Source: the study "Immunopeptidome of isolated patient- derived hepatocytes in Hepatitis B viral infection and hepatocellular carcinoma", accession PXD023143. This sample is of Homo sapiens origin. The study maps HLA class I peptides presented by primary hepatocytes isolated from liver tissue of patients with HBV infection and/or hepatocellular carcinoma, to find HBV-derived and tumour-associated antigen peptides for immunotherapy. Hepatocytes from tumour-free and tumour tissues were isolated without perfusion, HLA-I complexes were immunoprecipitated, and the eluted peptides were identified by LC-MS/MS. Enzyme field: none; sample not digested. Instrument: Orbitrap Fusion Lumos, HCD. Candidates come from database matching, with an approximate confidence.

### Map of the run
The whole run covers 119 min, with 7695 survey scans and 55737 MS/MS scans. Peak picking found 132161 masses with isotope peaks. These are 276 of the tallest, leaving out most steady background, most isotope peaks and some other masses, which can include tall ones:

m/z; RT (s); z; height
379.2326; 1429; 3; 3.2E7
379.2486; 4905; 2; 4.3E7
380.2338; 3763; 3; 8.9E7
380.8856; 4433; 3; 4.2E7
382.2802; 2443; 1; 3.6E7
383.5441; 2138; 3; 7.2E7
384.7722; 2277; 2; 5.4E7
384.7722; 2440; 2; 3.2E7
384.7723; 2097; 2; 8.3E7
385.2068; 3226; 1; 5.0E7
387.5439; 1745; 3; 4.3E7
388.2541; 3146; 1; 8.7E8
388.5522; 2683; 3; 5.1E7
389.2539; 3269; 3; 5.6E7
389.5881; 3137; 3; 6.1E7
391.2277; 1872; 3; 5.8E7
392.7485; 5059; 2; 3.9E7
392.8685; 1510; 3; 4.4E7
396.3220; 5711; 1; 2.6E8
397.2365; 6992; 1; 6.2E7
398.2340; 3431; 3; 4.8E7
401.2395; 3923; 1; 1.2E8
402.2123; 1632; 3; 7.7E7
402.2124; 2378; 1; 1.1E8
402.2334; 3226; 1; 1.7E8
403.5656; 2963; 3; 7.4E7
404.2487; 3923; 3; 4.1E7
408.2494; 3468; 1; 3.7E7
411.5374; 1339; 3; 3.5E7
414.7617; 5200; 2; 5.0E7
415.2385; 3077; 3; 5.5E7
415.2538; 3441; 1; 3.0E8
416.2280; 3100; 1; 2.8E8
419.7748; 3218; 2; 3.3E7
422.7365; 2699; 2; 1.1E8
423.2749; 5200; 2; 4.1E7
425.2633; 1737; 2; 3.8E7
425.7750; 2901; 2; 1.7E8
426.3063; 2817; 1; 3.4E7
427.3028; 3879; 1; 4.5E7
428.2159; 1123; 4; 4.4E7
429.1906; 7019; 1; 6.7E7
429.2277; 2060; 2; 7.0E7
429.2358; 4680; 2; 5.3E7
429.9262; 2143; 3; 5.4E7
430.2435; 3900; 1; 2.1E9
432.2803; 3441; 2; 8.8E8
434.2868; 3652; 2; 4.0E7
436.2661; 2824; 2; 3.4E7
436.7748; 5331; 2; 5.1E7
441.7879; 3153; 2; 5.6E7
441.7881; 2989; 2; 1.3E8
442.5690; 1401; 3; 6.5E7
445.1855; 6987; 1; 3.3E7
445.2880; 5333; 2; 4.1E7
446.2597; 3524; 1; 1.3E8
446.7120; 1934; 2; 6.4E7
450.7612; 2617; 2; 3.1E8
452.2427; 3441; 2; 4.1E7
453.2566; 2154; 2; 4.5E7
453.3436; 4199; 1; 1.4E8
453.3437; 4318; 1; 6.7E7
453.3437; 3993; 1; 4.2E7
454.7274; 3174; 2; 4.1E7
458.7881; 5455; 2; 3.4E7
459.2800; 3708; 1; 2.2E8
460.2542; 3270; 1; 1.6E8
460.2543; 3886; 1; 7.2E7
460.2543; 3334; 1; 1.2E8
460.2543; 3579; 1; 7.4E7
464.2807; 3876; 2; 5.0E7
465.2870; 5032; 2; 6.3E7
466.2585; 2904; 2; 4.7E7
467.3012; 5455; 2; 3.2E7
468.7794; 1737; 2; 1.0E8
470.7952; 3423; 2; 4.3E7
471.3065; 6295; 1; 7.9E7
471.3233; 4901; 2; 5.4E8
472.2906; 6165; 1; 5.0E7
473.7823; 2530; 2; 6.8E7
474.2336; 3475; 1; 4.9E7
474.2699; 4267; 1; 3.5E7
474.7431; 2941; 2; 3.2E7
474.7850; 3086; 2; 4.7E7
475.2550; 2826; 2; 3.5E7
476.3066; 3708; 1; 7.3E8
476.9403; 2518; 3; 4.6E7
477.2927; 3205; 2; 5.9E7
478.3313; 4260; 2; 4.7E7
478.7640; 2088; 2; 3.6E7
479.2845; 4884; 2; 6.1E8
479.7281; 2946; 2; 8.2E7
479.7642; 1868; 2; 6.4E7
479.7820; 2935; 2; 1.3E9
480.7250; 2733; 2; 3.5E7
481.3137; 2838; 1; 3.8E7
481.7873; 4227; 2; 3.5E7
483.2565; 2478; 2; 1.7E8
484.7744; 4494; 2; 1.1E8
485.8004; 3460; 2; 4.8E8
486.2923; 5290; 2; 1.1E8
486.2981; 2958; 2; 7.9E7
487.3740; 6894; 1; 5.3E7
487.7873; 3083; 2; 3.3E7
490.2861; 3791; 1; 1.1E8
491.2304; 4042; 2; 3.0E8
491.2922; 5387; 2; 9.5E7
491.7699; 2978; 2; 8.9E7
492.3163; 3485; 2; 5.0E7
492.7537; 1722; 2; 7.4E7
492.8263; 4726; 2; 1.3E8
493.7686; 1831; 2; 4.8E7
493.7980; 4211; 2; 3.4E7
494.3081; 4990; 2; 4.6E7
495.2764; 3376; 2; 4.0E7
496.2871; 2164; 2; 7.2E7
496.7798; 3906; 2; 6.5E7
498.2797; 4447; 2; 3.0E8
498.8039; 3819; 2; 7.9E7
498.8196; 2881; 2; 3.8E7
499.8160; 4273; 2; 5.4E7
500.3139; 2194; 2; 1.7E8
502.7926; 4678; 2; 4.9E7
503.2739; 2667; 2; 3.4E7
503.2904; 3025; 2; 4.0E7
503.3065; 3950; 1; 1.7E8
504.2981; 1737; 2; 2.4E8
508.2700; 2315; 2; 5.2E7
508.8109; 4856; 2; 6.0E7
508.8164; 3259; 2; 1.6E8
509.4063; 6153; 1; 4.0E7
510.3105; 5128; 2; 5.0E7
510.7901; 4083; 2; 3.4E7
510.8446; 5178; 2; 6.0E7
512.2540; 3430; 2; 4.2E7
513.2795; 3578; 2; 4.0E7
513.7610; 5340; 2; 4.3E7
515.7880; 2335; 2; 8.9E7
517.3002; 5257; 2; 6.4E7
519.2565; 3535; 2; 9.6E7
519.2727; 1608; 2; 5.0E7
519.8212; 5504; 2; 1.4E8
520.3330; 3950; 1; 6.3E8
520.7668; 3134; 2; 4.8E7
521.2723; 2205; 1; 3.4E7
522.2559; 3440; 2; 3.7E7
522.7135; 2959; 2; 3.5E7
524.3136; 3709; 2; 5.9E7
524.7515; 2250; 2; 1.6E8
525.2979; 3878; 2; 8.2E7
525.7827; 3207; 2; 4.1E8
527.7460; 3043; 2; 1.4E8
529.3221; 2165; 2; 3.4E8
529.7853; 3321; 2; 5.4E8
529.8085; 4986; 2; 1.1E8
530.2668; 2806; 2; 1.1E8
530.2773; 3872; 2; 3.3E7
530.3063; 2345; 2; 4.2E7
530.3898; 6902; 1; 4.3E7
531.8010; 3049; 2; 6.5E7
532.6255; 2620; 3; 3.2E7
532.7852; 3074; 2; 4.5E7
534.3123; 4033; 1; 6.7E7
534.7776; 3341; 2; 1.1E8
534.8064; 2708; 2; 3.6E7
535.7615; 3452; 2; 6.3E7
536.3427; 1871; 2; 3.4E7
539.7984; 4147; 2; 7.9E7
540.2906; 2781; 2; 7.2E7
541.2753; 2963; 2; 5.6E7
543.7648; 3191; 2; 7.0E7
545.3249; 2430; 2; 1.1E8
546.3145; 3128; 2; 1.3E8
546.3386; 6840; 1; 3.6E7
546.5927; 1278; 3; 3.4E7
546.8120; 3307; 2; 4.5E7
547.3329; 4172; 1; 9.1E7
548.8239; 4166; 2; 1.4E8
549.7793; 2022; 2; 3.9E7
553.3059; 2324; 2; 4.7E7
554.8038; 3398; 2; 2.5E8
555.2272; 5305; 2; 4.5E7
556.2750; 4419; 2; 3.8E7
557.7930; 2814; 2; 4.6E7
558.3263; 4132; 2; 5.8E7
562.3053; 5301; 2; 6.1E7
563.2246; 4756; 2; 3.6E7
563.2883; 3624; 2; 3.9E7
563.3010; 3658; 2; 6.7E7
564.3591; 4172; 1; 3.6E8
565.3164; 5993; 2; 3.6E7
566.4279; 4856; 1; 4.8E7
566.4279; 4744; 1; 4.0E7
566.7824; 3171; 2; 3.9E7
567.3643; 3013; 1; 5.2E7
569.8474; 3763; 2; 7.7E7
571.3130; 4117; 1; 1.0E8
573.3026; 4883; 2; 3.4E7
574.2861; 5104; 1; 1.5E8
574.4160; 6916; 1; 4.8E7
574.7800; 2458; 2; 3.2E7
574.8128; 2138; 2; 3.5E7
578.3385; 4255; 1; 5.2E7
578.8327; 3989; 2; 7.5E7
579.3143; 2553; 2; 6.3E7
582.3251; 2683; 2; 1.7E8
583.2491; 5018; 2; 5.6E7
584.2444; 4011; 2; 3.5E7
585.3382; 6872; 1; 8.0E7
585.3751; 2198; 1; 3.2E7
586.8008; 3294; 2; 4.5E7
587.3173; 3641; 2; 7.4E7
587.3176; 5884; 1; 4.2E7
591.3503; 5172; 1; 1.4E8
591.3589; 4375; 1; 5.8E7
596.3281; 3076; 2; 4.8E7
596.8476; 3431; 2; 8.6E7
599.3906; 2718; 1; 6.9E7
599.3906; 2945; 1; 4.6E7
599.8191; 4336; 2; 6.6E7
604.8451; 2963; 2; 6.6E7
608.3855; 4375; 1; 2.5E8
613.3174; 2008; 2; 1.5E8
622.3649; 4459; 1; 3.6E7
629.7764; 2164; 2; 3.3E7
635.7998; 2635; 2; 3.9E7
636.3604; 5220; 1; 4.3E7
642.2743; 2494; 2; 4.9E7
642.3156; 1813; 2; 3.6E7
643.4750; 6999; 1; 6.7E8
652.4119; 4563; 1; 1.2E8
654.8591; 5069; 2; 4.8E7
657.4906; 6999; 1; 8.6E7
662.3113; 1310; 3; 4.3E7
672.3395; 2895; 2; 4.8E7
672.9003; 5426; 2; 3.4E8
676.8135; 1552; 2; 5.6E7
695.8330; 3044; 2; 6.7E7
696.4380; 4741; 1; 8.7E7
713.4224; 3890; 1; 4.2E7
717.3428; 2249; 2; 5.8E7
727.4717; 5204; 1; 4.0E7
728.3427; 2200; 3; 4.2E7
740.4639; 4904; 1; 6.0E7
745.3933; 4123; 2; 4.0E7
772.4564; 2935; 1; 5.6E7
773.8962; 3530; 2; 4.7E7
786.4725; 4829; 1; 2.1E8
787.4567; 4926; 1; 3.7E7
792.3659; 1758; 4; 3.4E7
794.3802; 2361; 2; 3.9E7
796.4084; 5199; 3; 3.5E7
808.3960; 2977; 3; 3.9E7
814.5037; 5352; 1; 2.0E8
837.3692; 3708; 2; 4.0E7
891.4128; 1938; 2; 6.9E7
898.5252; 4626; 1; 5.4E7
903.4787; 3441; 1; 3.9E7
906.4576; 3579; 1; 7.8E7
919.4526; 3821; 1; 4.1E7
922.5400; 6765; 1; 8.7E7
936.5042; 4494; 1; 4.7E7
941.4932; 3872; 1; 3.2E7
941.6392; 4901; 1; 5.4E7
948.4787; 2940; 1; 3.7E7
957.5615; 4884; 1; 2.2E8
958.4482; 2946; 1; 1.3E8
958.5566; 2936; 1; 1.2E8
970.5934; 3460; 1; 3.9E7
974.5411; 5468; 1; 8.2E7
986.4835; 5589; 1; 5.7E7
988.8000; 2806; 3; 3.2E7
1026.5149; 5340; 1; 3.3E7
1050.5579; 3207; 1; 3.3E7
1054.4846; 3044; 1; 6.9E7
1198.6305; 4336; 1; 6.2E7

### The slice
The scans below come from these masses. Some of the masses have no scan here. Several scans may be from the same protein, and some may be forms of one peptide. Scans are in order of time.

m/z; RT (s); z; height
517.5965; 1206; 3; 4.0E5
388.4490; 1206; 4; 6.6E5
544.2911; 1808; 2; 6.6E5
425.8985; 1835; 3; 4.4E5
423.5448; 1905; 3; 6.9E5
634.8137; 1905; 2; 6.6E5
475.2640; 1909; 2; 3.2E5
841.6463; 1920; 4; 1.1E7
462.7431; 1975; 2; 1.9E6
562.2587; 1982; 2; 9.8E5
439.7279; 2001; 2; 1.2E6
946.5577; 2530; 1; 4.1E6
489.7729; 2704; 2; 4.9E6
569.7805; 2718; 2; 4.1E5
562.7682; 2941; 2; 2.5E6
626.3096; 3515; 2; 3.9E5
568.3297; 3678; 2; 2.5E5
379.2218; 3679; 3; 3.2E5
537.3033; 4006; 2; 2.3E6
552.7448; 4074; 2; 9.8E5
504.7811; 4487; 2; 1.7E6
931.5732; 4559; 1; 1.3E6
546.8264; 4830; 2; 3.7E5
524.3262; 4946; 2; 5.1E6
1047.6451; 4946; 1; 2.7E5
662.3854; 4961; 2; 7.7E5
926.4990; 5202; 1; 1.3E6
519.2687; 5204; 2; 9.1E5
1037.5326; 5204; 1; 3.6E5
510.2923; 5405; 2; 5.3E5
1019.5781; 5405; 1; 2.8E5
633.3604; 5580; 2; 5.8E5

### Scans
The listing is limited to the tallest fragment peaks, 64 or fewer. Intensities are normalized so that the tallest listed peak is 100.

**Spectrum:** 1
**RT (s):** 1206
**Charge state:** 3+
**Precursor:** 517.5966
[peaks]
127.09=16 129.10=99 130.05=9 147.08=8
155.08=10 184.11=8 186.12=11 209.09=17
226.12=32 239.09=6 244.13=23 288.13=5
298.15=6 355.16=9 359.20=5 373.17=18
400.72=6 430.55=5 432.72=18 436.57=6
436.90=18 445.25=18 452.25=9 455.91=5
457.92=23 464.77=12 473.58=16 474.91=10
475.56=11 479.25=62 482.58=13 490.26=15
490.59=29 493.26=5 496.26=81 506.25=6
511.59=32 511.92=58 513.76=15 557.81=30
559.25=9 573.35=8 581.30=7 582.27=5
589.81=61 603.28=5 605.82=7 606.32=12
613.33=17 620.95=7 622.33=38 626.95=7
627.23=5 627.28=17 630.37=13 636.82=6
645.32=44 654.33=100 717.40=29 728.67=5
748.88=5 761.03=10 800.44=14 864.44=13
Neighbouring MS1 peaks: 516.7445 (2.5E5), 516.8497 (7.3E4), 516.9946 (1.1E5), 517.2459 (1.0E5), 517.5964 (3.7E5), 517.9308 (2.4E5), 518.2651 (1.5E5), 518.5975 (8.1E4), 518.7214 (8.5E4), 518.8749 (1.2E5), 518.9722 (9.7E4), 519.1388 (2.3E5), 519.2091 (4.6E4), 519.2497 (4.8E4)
Sequence: DKEWKM(ox)SGKARAQ
Confidence: 99%
Runners-up: -
Fragment ions: 654.33 -> y(11)^2; 496.26 -> prec-64^3; 479.25 -> y(12)^3; 589.81 -> y(10)^2; 511.92 -> prec-17^3; 645.32 -> y(11)-18^2; 622.33 -> y(11)-64^2; 511.59 -> prec-18^3; 226.12 -> b(2)-18; 557.81 -> y(10)-64^2; 717.40 -> y(7); 244.13 -> b(2); 373.17 -> b(3); 445.25 -> y(4); 432.72 -> y(8)^2; 800.44 -> y(8)-64; 630.37 -> y(6); 864.44 -> y(8); 186.12 -> internal GK; 559.25 -> b(4); 130.05 -> y(1)-17; 355.16 -> b(3)-18; 573.35 -> y(5); 147.08 -> y(1); 581.30 -> y(10)-17^2; 400.72 -> y(8)-64^2; 359.20 -> y(7)^2

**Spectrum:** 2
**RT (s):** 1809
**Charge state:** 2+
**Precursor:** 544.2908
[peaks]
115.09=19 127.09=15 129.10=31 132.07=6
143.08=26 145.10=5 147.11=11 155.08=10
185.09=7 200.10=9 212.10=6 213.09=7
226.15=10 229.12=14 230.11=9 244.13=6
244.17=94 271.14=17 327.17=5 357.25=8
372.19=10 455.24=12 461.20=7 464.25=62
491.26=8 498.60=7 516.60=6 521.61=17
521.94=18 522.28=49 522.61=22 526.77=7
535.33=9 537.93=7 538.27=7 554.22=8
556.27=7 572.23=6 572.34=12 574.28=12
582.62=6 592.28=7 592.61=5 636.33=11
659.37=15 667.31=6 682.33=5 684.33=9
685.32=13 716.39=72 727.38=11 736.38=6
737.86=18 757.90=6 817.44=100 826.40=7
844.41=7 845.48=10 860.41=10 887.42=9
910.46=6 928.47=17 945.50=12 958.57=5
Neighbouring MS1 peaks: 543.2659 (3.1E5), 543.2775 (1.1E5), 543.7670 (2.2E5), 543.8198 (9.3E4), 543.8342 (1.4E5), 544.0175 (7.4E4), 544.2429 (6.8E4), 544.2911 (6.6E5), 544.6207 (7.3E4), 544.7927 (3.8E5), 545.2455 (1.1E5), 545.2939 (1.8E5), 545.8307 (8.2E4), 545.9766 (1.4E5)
Sequence: none found

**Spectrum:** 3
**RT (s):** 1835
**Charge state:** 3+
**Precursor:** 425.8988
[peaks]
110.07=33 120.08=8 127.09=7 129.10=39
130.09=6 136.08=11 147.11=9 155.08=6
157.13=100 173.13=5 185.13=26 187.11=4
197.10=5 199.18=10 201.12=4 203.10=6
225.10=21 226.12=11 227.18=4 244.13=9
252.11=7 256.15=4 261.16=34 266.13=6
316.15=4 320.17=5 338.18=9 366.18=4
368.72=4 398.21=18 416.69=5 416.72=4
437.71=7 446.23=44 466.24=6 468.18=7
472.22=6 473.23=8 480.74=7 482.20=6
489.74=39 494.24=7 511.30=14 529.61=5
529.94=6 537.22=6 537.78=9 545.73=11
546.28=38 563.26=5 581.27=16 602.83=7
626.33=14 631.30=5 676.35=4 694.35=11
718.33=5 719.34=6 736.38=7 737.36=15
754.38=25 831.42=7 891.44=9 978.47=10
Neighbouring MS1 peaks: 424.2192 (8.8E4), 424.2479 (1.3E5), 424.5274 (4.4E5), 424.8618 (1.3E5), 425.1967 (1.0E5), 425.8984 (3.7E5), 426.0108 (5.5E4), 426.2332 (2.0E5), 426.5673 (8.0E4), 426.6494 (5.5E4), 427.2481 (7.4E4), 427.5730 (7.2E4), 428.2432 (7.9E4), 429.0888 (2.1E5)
Sequence: ALLSHQDIHNK
Confidence: 99%
Runners-up: -
Fragment ions: 157.13 -> a(2); 446.23 -> y(7)^2; 489.74 -> y(8)^2; 129.10 -> y(1)-18; 546.28 -> y(9)^2; 261.16 -> y(2); 110.07 -> immonium H; 185.13 -> b(2); 754.38 -> y(6); 225.10 -> internal SH; 398.21 -> y(3); 737.36 -> y(6)-17; 626.33 -> y(5); 511.30 -> y(4); 978.47 -> y(8); 199.18 -> internal LL-28; 147.11 -> y(1); 891.44 -> y(7); 338.18 -> internal LSH; 244.13 -> y(2)-17; 494.24 -> internal HQDI; 602.83 -> y(10)^2; 437.71 -> y(7)-17^2; 736.38 -> y(6)-18; 480.74 -> y(8)-18^2; 468.18 -> internal SHQD; 252.11 -> internal HN; 130.09 -> y(1)-17; 266.13 -> internal HQ; 466.24 -> internal LSHQ; 173.13 -> internal LS-28; 320.17 -> internal LSH-18; 197.10 -> internal SH-28; 201.12 -> internal LS; 366.18 -> internal DIH; 227.18 -> internal LL; 256.15 -> y(4)^2

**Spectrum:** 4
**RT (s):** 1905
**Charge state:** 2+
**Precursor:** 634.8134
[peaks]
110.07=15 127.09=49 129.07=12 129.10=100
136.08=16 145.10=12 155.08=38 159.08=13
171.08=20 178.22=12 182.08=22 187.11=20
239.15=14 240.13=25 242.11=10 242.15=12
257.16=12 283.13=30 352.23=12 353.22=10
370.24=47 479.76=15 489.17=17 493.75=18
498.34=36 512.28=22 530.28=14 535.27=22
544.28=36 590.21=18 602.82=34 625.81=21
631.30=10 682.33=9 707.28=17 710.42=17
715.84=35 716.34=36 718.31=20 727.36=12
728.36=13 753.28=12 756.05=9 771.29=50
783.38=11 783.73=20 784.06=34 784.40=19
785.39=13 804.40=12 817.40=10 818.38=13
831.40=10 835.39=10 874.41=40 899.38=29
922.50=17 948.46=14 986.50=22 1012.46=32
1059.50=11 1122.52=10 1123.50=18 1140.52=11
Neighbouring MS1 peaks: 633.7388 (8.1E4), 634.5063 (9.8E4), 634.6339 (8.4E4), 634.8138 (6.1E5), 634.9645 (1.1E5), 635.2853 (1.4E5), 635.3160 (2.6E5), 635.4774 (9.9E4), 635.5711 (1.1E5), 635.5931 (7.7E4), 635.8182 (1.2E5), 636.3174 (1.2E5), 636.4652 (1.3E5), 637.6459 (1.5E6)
Sequence: KQIKPDM(ox)ETY
Confidence: 99%
Runners-up: -
Fragment ions: 771.29 -> y(6); 370.24 -> b(3); 498.34 -> b(4); 544.28 -> b(9)^2; 602.82 -> prec-64^2; 1012.46 -> y(8); 283.13 -> y(2); 899.38 -> y(7); 240.13 -> b(2)-17; 986.50 -> b(8); 182.08 -> y(1); 535.27 -> b(9)-18^2; 625.81 -> prec-18^2; 493.75 -> b(8)^2; 1123.50 -> y(9)-17; 590.21 -> internal PDM(ox)ET; 922.50 -> b(8)-64; 710.42 -> b(6); 489.17 -> internal PDM(ox)E; 136.08 -> immonium Y; 239.15 -> b(2)-18; 948.46 -> y(8)-64; 753.28 -> y(6)-18; 352.23 -> b(3)-18; 257.16 -> b(2); 1140.52 -> y(9); 1122.52 -> y(9)-18; 353.22 -> b(3)-17

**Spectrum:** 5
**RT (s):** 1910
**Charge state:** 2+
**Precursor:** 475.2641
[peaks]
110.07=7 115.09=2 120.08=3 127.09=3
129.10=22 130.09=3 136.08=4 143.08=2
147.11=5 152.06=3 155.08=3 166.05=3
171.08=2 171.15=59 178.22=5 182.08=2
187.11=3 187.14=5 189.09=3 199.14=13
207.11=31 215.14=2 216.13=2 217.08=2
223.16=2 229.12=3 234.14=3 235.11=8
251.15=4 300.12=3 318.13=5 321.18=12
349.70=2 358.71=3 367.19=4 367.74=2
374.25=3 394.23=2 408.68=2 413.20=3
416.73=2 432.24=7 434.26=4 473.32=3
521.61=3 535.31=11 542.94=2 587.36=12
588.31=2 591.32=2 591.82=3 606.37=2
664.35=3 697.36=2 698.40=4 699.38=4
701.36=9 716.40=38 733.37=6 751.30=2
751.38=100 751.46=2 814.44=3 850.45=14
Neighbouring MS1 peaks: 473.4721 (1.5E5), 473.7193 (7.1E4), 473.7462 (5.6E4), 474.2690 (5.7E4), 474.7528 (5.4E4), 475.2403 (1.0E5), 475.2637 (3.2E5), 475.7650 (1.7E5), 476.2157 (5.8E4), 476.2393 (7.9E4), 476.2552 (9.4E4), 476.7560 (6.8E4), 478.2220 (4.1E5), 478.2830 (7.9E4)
Sequence: VVSETISSK
Confidence: 99%
Runners-up: -
Fragment ions: 751.38 -> y(7); 171.15 -> a(2); 129.10 -> y(1)-18; 850.45 -> y(8); 199.14 -> b(2); 321.18 -> y(3); 535.31 -> y(5); 733.37 -> y(7)-18; 318.13 -> internal SET; 147.11 -> y(1); 187.14 -> internal TI-28; 434.26 -> y(4); 367.19 -> y(7)-18^2; 664.35 -> y(6); 300.12 -> internal SET-18; 234.14 -> y(2); 130.09 -> y(1)-17; 189.09 -> internal SE-28; 187.11 -> internal VS; 217.08 -> internal SE; 215.14 -> internal TI; 416.73 -> y(8)-18^2; 216.13 -> y(2)-18
Likely co-fragmented peptide: SFENVRAK, 2+, precursor 475.76. Ions: 235.11 -> b(2); 374.25 -> y(3); 473.32 -> y(4); 587.36 -> y(5); 716.40 -> y(6)

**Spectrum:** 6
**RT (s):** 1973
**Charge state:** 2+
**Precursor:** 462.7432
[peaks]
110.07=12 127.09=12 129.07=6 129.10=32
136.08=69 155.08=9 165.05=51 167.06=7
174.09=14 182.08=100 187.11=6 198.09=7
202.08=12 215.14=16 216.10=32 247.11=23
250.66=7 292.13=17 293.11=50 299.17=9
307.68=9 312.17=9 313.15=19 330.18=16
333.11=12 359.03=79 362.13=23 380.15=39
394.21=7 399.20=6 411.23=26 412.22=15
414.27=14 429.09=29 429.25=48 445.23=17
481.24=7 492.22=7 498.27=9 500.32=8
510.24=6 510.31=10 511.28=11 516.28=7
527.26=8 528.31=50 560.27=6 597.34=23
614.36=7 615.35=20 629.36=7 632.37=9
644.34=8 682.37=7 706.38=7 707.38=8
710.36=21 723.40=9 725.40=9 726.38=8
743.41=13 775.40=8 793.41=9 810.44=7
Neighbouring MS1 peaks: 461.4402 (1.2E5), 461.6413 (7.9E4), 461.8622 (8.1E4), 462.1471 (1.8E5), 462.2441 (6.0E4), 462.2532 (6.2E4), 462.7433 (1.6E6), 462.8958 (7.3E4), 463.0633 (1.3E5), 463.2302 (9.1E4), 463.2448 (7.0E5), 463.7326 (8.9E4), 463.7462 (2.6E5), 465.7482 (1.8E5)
Sequence: NSKVVSQY
Confidence: 99%
Runners-up: -
Fragment ions: 182.08 -> y(1); 136.08 -> immonium Y; 293.11 -> y(2)-17; 528.31 -> b(5); 429.25 -> b(4); 380.15 -> y(3)-17; 216.10 -> internal SQ; 411.23 -> b(4)-18; 597.34 -> b(6)-18; 615.35 -> b(6); 313.15 -> b(3)-17; 292.13 -> y(2)-18; 330.18 -> b(3); 412.22 -> b(4)-17; 414.27 -> internal SKVV; 174.09 -> a(2); 743.41 -> b(7); 202.08 -> b(2); 511.28 -> b(5)-17; 510.31 -> b(5)-18; 723.40 -> y(6); 312.17 -> b(3)-18; 793.41 -> y(7)-17; 299.17 -> b(6)-18^2; 725.40 -> b(7)-18; 726.38 -> b(7)-17; 500.32 -> a(5); 706.38 -> y(6)-17; 198.09 -> internal SQ-18; 810.44 -> y(7); 187.11 -> internal VS

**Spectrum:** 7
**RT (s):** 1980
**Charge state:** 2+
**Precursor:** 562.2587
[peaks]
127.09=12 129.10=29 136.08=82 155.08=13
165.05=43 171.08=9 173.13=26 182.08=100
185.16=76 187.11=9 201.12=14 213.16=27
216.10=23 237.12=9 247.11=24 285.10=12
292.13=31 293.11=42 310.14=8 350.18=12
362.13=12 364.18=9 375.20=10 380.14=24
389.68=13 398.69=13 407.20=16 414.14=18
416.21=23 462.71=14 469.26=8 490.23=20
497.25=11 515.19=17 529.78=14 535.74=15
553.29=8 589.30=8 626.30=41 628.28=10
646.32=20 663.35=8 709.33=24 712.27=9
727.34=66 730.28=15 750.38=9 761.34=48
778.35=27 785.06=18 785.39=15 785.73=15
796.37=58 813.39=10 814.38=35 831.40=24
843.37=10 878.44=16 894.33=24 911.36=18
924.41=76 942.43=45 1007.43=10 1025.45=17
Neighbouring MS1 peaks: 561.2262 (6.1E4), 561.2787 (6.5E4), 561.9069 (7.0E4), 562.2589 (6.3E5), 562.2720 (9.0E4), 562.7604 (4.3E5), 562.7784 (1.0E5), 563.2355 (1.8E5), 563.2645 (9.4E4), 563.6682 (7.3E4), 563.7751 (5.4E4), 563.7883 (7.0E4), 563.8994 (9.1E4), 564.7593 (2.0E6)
Sequence: VIM(ox)HETSQY
Confidence: 99%
Runners-up: -
Fragment ions: 182.08 -> y(1); 136.08 -> immonium Y; 185.16 -> a(2); 727.34 -> b(6); 796.37 -> b(7)-18; 942.43 -> b(8); 293.11 -> y(2)-17; 626.30 -> b(5); 814.38 -> b(7); 292.13 -> y(2)-18; 213.16 -> b(2); 709.33 -> b(6)-18; 380.14 -> y(3)-17; 894.33 -> y(7)-17; 216.10 -> internal SQ; 911.36 -> y(7); 414.14 -> internal M(ox)HE; 515.19 -> internal M(ox)HET; 878.44 -> b(8)-64; 462.71 -> b(8)-18^2; 398.69 -> b(7)-18^2; 285.10 -> internal M(ox)H; 497.25 -> b(4); 364.18 -> b(6)^2; 750.38 -> b(7)-64; 469.26 -> a(4); 310.14 -> y(2); 663.35 -> b(6)-64

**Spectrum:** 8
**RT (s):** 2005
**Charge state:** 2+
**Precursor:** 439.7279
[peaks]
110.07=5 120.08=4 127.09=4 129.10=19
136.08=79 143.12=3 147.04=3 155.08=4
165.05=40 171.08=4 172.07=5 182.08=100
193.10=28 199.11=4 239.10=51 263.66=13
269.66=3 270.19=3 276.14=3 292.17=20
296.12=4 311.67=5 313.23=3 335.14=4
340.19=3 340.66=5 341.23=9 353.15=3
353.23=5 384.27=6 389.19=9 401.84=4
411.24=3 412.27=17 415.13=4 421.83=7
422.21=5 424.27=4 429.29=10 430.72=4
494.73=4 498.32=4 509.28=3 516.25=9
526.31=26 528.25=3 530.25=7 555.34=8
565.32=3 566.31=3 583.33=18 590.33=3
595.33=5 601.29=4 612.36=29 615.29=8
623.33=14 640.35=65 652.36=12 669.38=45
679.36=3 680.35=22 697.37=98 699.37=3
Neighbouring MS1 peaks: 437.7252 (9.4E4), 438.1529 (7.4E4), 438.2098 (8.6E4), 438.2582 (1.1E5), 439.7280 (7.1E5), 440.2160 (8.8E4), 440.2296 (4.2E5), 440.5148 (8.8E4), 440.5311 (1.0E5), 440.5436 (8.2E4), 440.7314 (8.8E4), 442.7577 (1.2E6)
Sequence: RLAANGGGY
Confidence: 99%
Runners-up: -
Fragment ions: 182.08 -> y(1); 697.37 -> b(8); 136.08 -> immonium Y; 640.35 -> b(7); 239.10 -> y(2); 669.38 -> a(8); 612.36 -> a(7); 526.31 -> b(5); 680.35 -> b(8)-17; 292.17 -> b(6)^2; 583.33 -> b(6); 412.27 -> b(4); 623.33 -> b(7)-17; 263.66 -> b(5)^2; 341.23 -> b(3); 555.34 -> a(6); 384.27 -> a(4); 172.07 -> internal NG; 311.67 -> b(7)-18^2; 430.72 -> prec-18^2; 296.12 -> y(3); 498.32 -> a(5); 335.14 -> y(4)-18; 340.19 -> b(8)-18^2; 270.19 -> b(2); 313.23 -> a(3); 353.15 -> y(4); 509.28 -> b(5)-17; 566.31 -> b(6)-17; 565.32 -> b(6)-18; 679.36 -> b(8)-18

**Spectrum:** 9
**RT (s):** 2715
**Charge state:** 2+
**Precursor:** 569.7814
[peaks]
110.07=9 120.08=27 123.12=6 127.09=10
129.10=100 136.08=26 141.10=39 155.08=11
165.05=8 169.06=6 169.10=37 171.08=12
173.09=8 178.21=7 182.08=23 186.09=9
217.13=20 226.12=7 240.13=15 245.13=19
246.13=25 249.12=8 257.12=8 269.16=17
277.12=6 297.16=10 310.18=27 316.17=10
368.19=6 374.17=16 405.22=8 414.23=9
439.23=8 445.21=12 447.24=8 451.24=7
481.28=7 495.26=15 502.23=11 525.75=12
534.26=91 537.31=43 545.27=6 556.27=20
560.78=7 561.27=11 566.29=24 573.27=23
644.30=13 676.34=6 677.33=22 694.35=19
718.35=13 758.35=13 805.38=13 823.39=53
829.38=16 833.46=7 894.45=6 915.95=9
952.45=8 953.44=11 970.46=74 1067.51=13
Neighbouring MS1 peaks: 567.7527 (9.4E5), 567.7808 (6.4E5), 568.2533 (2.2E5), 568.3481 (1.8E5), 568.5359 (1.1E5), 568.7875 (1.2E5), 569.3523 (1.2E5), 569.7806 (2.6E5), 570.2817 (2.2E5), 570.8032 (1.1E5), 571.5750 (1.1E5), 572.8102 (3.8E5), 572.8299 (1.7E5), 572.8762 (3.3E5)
Sequence: APFEQAGQKY
Confidence: 99%
Runners-up: -
Fragment ions: 534.26 -> y(9)^2; 970.46 -> y(8); 823.39 -> y(7); 141.10 -> a(2); 169.10 -> b(2); 310.18 -> y(2); 120.08 -> immonium F; 136.08 -> immonium Y; 566.29 -> y(5); 182.08 -> y(1); 573.27 -> b(5); 677.33 -> y(6)-17; 217.13 -> internal PF-28; 245.13 -> internal PF; 694.35 -> y(6); 829.38 -> b(8); 374.17 -> internal PFE; 495.26 -> y(4); 1067.51 -> y(9); 805.38 -> y(7)-18; 644.30 -> b(6); 445.21 -> b(4); 525.75 -> y(9)-17^2; 561.27 -> prec-17^2; 953.44 -> y(8)-17; 502.23 -> internal PFEQ; 316.17 -> b(3); 186.09 -> internal GQ; 249.12 -> internal FE-28; 952.45 -> y(8)-18; 257.12 -> internal QAG; 560.78 -> prec-18^2; 277.12 -> internal FE; 545.27 -> a(5)

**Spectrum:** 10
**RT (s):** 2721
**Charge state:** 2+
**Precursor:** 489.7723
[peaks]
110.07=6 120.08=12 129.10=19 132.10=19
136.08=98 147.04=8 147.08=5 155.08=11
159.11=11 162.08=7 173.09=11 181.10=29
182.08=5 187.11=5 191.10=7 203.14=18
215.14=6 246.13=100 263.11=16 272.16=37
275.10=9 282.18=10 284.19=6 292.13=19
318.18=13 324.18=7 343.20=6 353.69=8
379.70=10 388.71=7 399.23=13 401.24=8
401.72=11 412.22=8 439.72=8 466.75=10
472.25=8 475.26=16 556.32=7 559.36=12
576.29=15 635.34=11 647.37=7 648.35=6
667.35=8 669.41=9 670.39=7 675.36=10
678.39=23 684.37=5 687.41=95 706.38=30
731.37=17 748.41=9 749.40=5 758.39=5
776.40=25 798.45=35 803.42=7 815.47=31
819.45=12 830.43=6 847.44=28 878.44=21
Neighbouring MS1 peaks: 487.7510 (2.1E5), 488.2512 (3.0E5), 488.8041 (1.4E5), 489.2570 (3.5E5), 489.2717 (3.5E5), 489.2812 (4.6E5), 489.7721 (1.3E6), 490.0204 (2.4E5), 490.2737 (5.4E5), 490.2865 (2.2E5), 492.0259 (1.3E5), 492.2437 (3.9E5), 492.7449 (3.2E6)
Sequence: YQQRVTAL
Confidence: 99%
Runners-up: -
Fragment ions: 136.08 -> immonium Y; 687.41 -> y(6); 798.45 -> y(7)-17; 815.47 -> y(7); 847.44 -> b(7); 776.40 -> b(6); 132.10 -> y(1); 292.13 -> b(2); 203.14 -> y(2); 576.29 -> b(4); 399.23 -> y(7)-18^2; 559.36 -> y(5); 819.45 -> a(7); 173.09 -> internal TA; 155.08 -> internal TA-18; 675.36 -> b(5); 379.70 -> b(6)-18^2; 669.41 -> y(6)-18; 275.10 -> b(2)-17; 748.41 -> a(6); 388.71 -> b(6)^2; 670.39 -> y(6)-17; 647.37 -> a(5); 758.39 -> b(6)-18
Likely co-fragmented peptide: RMLPHAPGV, 2+, precursor 489.27. Ions: 272.16 -> y(3); 343.20 -> y(4); 635.34 -> b(5); 706.38 -> b(6)

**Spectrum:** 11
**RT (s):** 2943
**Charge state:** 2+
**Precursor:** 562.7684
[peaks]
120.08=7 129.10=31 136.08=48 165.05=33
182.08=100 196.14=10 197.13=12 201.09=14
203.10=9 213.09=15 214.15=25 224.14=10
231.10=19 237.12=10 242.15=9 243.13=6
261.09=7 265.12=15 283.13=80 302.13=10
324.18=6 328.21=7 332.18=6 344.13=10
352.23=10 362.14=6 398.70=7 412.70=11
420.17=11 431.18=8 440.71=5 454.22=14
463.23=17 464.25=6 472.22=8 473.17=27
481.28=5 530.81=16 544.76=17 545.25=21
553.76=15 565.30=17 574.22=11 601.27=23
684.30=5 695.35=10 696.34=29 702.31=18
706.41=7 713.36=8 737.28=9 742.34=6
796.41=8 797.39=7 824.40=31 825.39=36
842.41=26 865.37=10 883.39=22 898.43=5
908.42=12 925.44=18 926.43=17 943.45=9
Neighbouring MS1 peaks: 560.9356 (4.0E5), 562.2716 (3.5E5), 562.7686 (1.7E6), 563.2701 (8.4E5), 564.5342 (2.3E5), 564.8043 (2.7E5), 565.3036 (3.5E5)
Compared with scan 4, the neutral mass is about 144.09 Da lighter. Recurring here: that scan's y(1) and y(2). Moved by the same mass: that scan's b(8) to 842.41 (b(7) here).
Sequence: QIKPDMETY
Confidence: 99%
Runners-up: -
Fragment ions: 182.08 -> y(1); 283.13 -> y(2); 136.08 -> immonium Y; 825.39 -> b(7)-17; 824.40 -> b(7)-18; 696.34 -> b(6)-17; 473.17 -> internal PDME; 842.41 -> b(7); 214.15 -> a(2); 883.39 -> y(7); 231.10 -> internal ET; 925.44 -> b(8)-18; 565.30 -> b(5)-17; 926.43 -> b(8)-17; 463.23 -> b(8)-18^2; 553.76 -> prec-18^2; 213.09 -> internal PD; 265.12 -> y(2)-18; 574.22 -> internal PDMET; 412.70 -> b(7)-18^2; 695.35 -> b(6)-18; 344.13 -> internal PDM; 224.14 -> b(2)-18; 352.23 -> b(3)-18; 865.37 -> y(7)-18; 737.28 -> y(6)-18; 943.45 -> b(8); 203.10 -> internal ET-28; 242.15 -> b(2); 713.36 -> b(6); 472.22 -> internal KPDM; 261.09 -> internal ME; 362.14 -> internal MET

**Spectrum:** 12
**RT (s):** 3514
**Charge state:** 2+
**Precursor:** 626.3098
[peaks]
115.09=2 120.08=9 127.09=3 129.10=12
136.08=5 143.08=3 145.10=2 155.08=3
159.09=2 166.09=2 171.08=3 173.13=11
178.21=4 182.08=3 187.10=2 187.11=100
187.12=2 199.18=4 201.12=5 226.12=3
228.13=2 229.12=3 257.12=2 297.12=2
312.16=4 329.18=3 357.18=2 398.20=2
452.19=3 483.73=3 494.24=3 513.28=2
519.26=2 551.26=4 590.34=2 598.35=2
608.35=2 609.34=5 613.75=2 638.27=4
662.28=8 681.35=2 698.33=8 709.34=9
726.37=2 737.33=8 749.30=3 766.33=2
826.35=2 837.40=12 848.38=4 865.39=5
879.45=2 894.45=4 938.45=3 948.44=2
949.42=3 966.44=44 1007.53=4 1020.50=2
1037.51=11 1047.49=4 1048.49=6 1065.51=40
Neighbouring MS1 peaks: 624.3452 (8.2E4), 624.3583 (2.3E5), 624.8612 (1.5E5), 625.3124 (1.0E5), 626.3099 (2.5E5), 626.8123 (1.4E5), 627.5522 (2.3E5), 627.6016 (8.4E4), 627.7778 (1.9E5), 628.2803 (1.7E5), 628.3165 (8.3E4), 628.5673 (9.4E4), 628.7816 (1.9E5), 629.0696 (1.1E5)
Sequence: SLQWGHQEVPA
Confidence: 99%
Runners-up: -
Fragment ions: 187.11 -> y(2); 966.44 -> b(8); 1065.51 -> b(9); 837.40 -> b(7); 1037.51 -> a(9); 173.13 -> a(2); 709.34 -> b(6); 1048.49 -> b(9)-17; 201.12 -> b(2); 312.16 -> b(3)-17; 1047.49 -> b(9)-18; 494.24 -> internal HQEV; 329.18 -> b(3); 938.45 -> a(8); 452.19 -> internal GHQE; 949.42 -> b(8)-17; 483.73 -> b(8)^2; 229.12 -> internal EV; 681.35 -> a(6); 159.09 -> immonium W; 948.44 -> b(8)-18; 357.18 -> internal QEV

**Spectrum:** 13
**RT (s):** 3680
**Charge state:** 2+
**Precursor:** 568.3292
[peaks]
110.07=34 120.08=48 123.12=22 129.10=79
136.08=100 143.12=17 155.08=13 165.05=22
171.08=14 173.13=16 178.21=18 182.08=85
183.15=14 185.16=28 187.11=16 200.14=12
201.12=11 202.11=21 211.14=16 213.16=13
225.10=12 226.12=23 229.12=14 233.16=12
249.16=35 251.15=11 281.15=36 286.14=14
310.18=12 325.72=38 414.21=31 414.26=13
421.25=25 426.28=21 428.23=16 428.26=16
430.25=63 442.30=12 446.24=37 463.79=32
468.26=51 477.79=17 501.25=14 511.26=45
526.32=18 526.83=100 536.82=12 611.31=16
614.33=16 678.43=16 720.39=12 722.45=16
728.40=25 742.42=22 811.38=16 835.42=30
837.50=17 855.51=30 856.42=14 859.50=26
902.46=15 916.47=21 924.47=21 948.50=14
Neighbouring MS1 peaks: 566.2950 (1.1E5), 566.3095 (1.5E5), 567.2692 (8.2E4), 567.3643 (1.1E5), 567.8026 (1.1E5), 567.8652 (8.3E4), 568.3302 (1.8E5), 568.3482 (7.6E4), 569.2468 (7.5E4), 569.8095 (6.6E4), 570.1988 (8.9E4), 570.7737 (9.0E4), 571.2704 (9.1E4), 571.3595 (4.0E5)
Sequence: YLHSIKIVY
Confidence: 99%
Runners-up: -
Fragment ions: 136.08 -> immonium Y; 182.08 -> y(1); 430.25 -> y(7)^2; 281.15 -> y(2); 249.16 -> a(2); 110.07 -> immonium H; 414.21 -> b(3); 855.51 -> b(7); 859.50 -> y(7); 421.25 -> y(7)-18^2; 742.42 -> b(6); 477.79 -> b(8)^2; 837.50 -> b(7)-18; 722.45 -> y(6); 614.33 -> b(5); 428.26 -> b(7)^2; 501.25 -> b(4); 442.30 -> internal SIKI

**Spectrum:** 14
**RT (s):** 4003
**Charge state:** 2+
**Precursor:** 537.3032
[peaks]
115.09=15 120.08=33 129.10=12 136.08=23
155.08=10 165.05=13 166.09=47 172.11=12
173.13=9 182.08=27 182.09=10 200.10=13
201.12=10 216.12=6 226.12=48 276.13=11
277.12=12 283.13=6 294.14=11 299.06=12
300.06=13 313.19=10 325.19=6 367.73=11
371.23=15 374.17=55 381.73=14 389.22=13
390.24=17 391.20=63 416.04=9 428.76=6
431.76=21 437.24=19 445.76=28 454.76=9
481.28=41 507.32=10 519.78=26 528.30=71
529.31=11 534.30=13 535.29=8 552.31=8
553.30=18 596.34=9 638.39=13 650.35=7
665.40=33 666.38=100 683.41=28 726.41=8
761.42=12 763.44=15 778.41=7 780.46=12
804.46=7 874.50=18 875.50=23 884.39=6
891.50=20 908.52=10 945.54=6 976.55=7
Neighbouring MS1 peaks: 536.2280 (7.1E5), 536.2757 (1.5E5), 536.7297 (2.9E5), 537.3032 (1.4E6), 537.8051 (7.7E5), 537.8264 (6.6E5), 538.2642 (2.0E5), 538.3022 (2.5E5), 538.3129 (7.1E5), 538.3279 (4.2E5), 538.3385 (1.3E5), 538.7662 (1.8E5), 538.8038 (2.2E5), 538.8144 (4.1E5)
Sequence: QAIKELPQF
Confidence: 99%
Runners-up: -
Fragment ions: 666.38 -> b(6)-17; 528.30 -> prec-18^2; 391.20 -> y(3); 374.17 -> y(3)-17; 226.12 -> internal PQ; 166.09 -> y(1); 120.08 -> immonium F; 665.40 -> b(6)-18; 683.41 -> b(6); 445.76 -> b(8)-18^2; 891.50 -> b(8)-17; 553.30 -> b(5)-17; 874.50 -> y(7); 763.44 -> b(7)-17; 371.23 -> internal IKE; 381.73 -> b(7)-18^2; 200.10 -> b(2); 172.11 -> a(2); 761.42 -> y(6); 277.12 -> y(2)-17; 780.46 -> b(7); 276.13 -> y(2)-18; 294.14 -> y(2); 908.52 -> b(8); 182.09 -> b(2)-18; 313.19 -> b(3); 454.76 -> b(8)^2; 552.31 -> b(5)-18; 945.54 -> y(8)

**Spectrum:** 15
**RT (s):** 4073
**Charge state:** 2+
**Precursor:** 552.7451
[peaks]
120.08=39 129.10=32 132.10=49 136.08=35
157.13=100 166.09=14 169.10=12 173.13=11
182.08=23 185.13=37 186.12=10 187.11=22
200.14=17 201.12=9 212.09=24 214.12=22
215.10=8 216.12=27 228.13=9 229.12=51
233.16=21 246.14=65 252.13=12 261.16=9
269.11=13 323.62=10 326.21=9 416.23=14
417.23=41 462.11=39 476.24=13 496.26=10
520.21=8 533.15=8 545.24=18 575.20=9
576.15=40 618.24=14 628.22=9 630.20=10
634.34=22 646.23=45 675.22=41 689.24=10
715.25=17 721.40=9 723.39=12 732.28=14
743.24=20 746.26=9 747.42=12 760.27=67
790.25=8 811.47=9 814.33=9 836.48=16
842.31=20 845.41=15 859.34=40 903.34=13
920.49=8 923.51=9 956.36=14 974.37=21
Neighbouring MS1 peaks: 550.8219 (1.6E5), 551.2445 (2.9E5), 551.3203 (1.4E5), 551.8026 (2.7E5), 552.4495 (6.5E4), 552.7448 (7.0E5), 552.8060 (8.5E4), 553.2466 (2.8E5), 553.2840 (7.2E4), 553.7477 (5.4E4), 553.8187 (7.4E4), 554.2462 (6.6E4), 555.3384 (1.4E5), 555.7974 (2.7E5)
Sequence: no peptide assigned

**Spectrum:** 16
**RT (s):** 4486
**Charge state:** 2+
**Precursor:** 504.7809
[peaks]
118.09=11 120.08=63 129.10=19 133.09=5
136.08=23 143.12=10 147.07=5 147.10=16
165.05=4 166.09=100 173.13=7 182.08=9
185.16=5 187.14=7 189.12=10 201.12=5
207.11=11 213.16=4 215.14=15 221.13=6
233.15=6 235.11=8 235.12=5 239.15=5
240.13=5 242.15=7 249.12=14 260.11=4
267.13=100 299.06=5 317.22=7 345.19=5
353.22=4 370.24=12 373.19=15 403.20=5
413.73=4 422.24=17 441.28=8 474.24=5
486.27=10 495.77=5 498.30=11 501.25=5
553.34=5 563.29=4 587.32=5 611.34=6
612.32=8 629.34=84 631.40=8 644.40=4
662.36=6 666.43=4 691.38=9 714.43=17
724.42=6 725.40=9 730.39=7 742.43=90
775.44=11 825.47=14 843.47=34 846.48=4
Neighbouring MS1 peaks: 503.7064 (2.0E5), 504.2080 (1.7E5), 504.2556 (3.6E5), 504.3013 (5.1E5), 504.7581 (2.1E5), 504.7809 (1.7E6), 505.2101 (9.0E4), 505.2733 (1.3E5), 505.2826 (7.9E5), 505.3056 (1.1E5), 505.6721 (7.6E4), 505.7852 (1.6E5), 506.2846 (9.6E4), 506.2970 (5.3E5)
Sequence: KQLAGMITF
Confidence: 99%
Runners-up: -
Fragment ions: 267.13 -> y(2); 166.09 -> y(1); 742.43 -> b(7); 629.34 -> b(6); 120.08 -> immonium F; 843.47 -> b(8); 714.43 -> a(7); 422.24 -> b(8)^2; 373.19 -> internal LAGM; 215.14 -> internal IT; 825.47 -> b(8)-18; 249.12 -> y(2)-18; 370.24 -> b(3); 498.30 -> b(5); 725.40 -> b(7)-17; 612.32 -> b(6)-17; 441.28 -> b(4); 187.14 -> internal IT-28; 242.15 -> internal QL; 724.42 -> b(7)-18; 611.34 -> b(6)-18; 240.13 -> b(2)-17; 403.20 -> internal GMIT; 239.15 -> b(2)-18; 495.77 -> prec-18^2; 353.22 -> b(3)-17; 413.73 -> b(8)-17^2; 260.11 -> internal AGM

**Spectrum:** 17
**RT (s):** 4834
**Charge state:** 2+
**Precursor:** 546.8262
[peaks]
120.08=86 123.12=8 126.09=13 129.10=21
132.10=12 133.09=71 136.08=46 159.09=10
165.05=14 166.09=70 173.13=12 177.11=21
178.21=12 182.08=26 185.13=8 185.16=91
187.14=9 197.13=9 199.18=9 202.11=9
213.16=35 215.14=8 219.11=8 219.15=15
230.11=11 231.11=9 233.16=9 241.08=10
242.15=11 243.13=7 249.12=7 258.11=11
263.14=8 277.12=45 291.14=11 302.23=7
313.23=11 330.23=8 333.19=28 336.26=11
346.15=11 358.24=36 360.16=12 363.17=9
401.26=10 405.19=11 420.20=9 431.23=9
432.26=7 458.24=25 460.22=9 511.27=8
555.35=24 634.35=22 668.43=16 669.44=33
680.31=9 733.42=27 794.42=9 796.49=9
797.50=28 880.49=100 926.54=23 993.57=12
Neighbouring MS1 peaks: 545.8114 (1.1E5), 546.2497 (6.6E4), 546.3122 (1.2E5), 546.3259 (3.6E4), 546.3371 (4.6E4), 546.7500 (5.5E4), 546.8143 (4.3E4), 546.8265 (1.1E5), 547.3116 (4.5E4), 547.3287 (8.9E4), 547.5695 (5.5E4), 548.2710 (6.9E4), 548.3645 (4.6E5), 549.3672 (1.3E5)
Sequence: VIFVTTVWK
Confidence: 99%
Runners-up: -
Fragment ions: 880.49 -> y(7); 185.16 -> a(2); 120.08 -> immonium F; 213.16 -> b(2); 333.19 -> y(2); 733.42 -> y(6); 634.35 -> y(5); 129.10 -> y(1)-18; 993.57 -> y(8); 159.09 -> immonium W; 432.26 -> y(3)
Likely co-fragmented peptide: KAIELLQEF, 2+, precursor 545.81. Ions: 166.09 -> y(1); 313.23 -> b(3); 555.35 -> b(5); 668.43 -> b(6); 796.49 -> b(7)

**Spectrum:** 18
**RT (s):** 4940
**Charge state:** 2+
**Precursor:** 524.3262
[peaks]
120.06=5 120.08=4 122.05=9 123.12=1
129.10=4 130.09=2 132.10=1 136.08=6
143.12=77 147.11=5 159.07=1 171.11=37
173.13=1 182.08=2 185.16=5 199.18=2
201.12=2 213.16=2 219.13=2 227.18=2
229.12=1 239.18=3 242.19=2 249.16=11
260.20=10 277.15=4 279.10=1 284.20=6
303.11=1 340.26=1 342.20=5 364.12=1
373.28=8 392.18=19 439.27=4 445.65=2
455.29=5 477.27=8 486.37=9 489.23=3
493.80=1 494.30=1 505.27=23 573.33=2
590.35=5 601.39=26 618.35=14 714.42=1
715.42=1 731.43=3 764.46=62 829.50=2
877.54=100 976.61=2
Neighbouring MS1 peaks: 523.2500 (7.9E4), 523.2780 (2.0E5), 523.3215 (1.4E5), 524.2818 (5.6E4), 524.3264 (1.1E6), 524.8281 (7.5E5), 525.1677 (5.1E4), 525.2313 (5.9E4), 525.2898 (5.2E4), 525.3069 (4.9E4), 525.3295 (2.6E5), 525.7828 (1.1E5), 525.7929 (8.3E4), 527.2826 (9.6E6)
Sequence: AVLYDIILK
Confidence: 99%
Runners-up: -
Fragment ions: 877.54 -> y(7); 143.12 -> a(2); 764.46 -> y(6); 171.11 -> b(2); 601.39 -> y(5); 505.27 -> internal LYDI; 392.18 -> internal LYD; 249.16 -> internal LY-28; 260.20 -> y(2); 486.37 -> y(4); 373.28 -> y(3); 136.08 -> immonium Y; 284.20 -> b(3); 185.16 -> internal VL-28; 342.20 -> internal DII; 455.29 -> internal DIIL; 147.11 -> y(1); 439.27 -> y(7)^2; 277.15 -> internal LY; 129.10 -> y(1)-18; 227.18 -> internal II; 213.16 -> internal VL; 976.61 -> y(8); 242.19 -> y(2)-18; 199.18 -> internal II-28; 201.12 -> internal DI-28; 130.09 -> y(1)-17; 229.12 -> internal DI; 279.10 -> internal YD; 340.26 -> internal IIL

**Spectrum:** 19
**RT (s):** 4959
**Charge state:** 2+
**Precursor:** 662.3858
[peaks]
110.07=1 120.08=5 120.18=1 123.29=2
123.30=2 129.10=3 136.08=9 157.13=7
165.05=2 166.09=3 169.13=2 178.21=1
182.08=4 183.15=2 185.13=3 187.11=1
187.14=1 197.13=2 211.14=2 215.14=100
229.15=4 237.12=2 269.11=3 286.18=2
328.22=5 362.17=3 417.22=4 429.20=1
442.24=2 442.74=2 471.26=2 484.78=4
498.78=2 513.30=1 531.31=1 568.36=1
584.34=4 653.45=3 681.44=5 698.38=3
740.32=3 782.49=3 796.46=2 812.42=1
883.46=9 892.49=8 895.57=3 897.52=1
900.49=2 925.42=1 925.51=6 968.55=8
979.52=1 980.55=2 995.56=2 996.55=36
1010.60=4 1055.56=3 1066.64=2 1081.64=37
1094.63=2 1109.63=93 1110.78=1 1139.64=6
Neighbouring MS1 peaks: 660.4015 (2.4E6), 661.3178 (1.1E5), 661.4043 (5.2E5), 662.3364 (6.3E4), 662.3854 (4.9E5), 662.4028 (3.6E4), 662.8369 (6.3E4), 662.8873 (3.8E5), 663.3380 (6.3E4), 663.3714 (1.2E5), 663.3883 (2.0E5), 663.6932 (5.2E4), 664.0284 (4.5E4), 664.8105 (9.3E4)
Sequence: ALEDLRQGLLPV
Confidence: 99%
Runners-up: -
Fragment ions: 215.14 -> y(2); 1109.63 -> b(10); 1081.64 -> a(10); 996.55 -> b(9); 883.46 -> b(8); 968.55 -> a(9); 157.13 -> a(2); 1139.64 -> y(10); 328.22 -> y(3); 1010.60 -> y(9); 185.13 -> b(2); 698.38 -> b(6); 895.57 -> y(8); 782.49 -> y(7); 442.74 -> b(8)^2 isotope; 498.78 -> b(9)^2; 442.24 -> b(8)^2; 286.18 -> a(3); 197.13 -> y(2)-18; 979.52 -> b(9)-17; 429.20 -> b(4)
Likely co-fragmented peptide: IPYPLPPNYSY, 2+, precursor 662.34. Ions: 182.08 -> y(1); 211.14 -> b(2); 269.11 -> y(2); 471.26 -> b(4); 584.34 -> b(5); 740.32 -> y(6); 892.49 -> b(8); 1055.56 -> b(9)

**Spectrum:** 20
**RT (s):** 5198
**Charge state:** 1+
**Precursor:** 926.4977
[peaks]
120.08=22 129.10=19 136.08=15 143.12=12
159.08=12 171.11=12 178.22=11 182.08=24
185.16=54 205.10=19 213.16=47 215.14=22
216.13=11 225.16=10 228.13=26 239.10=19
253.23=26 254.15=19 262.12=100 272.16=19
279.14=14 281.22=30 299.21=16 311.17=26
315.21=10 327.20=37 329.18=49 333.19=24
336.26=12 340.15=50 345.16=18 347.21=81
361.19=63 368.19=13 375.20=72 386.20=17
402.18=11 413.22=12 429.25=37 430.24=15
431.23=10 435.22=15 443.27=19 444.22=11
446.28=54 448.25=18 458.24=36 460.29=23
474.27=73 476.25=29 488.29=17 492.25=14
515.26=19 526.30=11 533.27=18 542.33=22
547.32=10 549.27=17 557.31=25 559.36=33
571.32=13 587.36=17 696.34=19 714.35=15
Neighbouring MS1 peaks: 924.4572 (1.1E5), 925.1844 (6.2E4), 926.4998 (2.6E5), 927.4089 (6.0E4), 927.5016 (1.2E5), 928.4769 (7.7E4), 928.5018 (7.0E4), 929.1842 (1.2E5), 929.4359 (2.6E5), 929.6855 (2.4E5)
Sequence: VLNFIYSA
Confidence: 75%
Runners-up: VIFGGLTGY (10%); something unlisted (15%)
The fragments do not clearly separate these candidates.
Fragment ions (first sequence): 474.27 -> b(4); 375.20 -> internal LNF; 446.28 -> a(4); 185.16 -> a(2); 340.15 -> y(3); 213.16 -> b(2); 327.20 -> b(3); 559.36 -> a(5); 120.08 -> immonium F; 696.34 -> y(6)-18; 488.29 -> internal LNFI; 587.36 -> b(5); 299.21 -> a(3); 714.35 -> y(6); 136.08 -> immonium Y; 435.22 -> y(4)-18; 159.08 -> y(2)-18

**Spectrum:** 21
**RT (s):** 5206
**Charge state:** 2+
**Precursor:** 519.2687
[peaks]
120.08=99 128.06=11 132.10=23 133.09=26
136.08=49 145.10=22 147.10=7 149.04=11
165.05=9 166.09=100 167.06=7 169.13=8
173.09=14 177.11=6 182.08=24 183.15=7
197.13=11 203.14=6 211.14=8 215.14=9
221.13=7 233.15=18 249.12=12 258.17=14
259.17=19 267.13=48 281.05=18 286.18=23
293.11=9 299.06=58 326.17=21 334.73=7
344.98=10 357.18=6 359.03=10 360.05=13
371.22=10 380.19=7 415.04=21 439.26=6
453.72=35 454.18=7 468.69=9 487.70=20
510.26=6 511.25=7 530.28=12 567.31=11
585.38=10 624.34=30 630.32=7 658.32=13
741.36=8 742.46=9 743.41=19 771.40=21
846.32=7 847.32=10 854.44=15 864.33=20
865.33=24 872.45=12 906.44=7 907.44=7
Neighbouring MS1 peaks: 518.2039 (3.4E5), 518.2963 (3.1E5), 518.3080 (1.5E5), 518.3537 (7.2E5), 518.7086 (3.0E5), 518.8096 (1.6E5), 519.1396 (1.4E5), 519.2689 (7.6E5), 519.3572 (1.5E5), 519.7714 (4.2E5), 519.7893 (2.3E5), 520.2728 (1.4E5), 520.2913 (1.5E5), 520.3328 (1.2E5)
Sequence: LPVEQGFTF
Confidence: 99%
Runners-up: -
Fragment ions: 166.09 -> y(1); 120.08 -> immonium F; 267.13 -> y(2); 624.34 -> b(6); 326.17 -> internal PVE; 771.40 -> b(7); 743.41 -> a(7); 854.44 -> b(8)-18; 658.32 -> internal PVEQGF; 249.12 -> y(2)-18; 872.45 -> b(8); 567.31 -> b(5); 211.14 -> b(2); 907.44 -> y(8)-18 isotope; 511.25 -> internal PVEQG; 183.15 -> a(2); 906.44 -> y(8)-18; 439.26 -> b(4); 510.26 -> prec-18^2

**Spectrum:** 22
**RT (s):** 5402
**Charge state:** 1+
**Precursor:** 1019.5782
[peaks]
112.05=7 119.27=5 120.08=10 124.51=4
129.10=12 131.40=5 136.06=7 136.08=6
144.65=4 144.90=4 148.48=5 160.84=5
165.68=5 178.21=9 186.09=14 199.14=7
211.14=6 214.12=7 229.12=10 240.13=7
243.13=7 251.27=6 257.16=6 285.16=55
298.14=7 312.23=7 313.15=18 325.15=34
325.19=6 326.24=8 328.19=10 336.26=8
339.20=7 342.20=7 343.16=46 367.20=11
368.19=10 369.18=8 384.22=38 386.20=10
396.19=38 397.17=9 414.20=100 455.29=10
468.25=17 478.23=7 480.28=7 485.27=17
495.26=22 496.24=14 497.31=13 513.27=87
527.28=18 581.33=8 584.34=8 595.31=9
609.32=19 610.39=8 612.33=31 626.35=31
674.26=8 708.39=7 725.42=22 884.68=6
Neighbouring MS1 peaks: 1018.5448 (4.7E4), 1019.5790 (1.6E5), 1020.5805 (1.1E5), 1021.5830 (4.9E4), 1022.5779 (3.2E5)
Sequence: EVNAVVLLY
Confidence: 95%
Runners-up: -
Fragment ions: 414.20 -> b(4); 513.27 -> b(5); 285.16 -> internal VNA; 343.16 -> b(3); 396.19 -> b(4)-18; 384.22 -> internal VNAV; 612.33 -> b(6); 495.26 -> b(5)-18; 725.42 -> b(7); 485.27 -> a(5); 496.24 -> b(5)-17; 186.09 -> internal NA; 386.20 -> a(4); 229.12 -> b(2); 595.31 -> b(6)-17; 397.17 -> b(4)-17; 584.34 -> a(6); 326.24 -> internal VLL; 199.14 -> internal VV; 708.39 -> b(7)-17; 312.23 -> internal VVL; 214.12 -> internal VN; 136.08 -> immonium Y

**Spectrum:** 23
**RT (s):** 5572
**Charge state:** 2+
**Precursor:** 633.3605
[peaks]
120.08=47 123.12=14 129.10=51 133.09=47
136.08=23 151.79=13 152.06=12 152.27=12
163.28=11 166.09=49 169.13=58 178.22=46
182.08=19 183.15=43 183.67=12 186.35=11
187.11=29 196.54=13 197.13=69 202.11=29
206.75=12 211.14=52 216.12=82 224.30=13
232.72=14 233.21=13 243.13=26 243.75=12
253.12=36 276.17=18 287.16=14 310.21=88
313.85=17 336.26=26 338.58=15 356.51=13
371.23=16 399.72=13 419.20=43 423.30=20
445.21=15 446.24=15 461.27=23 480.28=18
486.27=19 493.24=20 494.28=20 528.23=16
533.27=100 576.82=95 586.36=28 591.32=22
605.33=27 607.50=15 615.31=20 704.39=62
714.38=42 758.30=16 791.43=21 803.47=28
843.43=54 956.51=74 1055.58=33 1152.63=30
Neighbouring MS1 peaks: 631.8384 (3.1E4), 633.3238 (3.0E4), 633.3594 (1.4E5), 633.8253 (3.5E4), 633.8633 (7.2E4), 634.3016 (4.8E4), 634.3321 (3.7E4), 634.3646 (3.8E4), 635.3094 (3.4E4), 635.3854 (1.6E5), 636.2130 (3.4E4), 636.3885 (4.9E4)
Sequence: LPVLESFKVSF
Confidence: 99%
Runners-up: -
Fragment ions: 576.82 -> y(10)^2; 310.21 -> b(3); 956.51 -> y(8); 843.43 -> y(7); 211.14 -> b(2); 166.09 -> y(1); 120.08 -> immonium F; 183.15 -> a(2); 714.38 -> y(6); 253.12 -> y(2); 1055.58 -> y(9); 1152.63 -> y(10); 423.30 -> b(4); 480.28 -> y(4)

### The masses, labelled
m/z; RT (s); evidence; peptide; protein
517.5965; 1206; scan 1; DKEWKM(ox)SGKARAQ; ACSM2A (or a close relative)
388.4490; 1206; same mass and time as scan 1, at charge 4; DKEWKM(ox)SGKARAQ; ACSM2A (or a close relative)
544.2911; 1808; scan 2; unknown; -
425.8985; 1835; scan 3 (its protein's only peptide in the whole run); ALLSHQDIHNK; ZKSCAN8 (rests on one peptide)
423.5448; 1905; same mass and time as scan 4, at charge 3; KQIKPDM(ox)ETY; SYF2
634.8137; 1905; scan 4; KQIKPDM(ox)ETY; SYF2
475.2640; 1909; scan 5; VVSETISSK; SPTY2D1
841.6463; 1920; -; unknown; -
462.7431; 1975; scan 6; NSKVVSQY; CCT4
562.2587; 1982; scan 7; VIM(ox)HETSQY; EPS8L2
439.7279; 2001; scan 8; RLAANGGGY; RDH5
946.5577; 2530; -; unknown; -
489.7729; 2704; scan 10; YQQRVTAL; GCC2
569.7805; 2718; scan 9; APFEQAGQKY; EPS8L2
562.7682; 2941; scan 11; QIKPDMETY; SYF2
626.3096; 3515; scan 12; SLQWGHQEVPA; ACSM2A (or a close relative)
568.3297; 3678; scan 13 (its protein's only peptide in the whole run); YLHSIKIVY; SGK3 (rests on one peptide)
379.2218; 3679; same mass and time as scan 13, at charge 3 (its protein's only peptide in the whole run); YLHSIKIVY; SGK3 (rests on one peptide)
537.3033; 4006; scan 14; QAIKELPQF; API5
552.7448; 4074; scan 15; unknown; -
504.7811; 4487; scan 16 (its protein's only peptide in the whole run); KQLAGMITF; COG4 (rests on one peptide)
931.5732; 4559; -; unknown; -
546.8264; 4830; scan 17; VIFVTTVWK; ADGRE5
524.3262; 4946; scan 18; AVLYDIILK; PSME1
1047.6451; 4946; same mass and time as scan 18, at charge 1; AVLYDIILK; PSME1
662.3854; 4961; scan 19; ALEDLRQGLLPV; APOA1
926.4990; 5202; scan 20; VLNFIYSA (uncertain); -
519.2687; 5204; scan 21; LPVEQGFTF; NOL9
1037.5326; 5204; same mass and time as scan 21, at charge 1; LPVEQGFTF; NOL9
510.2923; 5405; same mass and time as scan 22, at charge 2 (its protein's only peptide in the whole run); EVNAVVLLY; ABL1 (rests on one peptide)
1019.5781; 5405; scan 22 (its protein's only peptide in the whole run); EVNAVVLLY; ABL1 (rests on one peptide)
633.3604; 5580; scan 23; LPVLESFKVSF; APOA1

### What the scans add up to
- Scans 1 and 12: 2 peptides of Acyl-coenzyme A synthetase ACSM2A, mitochondrial (ACSM2A, Q08AH3). These scans cover residues 32-42 and 565-577 of its 577 residues. Each could also come from a close relative.
- Scans 4 and 11: 2 peptides of Pre-mRNA-splicing factor SYF2 (SYF2, O95926). These scans cover residues 140-149 of its 243 residues.
- Scans 7 and 9: 2 peptides of Epidermal growth factor receptor kinase substrate 8-like protein 2 (EPS8L2, Q9H6S3). These scans cover residues 44-52 and 556-565 of its 715 residues.
- Scans 19 and 23: 2 peptides of Apolipoprotein A-I (APOA1, P02647). These scans cover residues 234-253 of its 267 residues.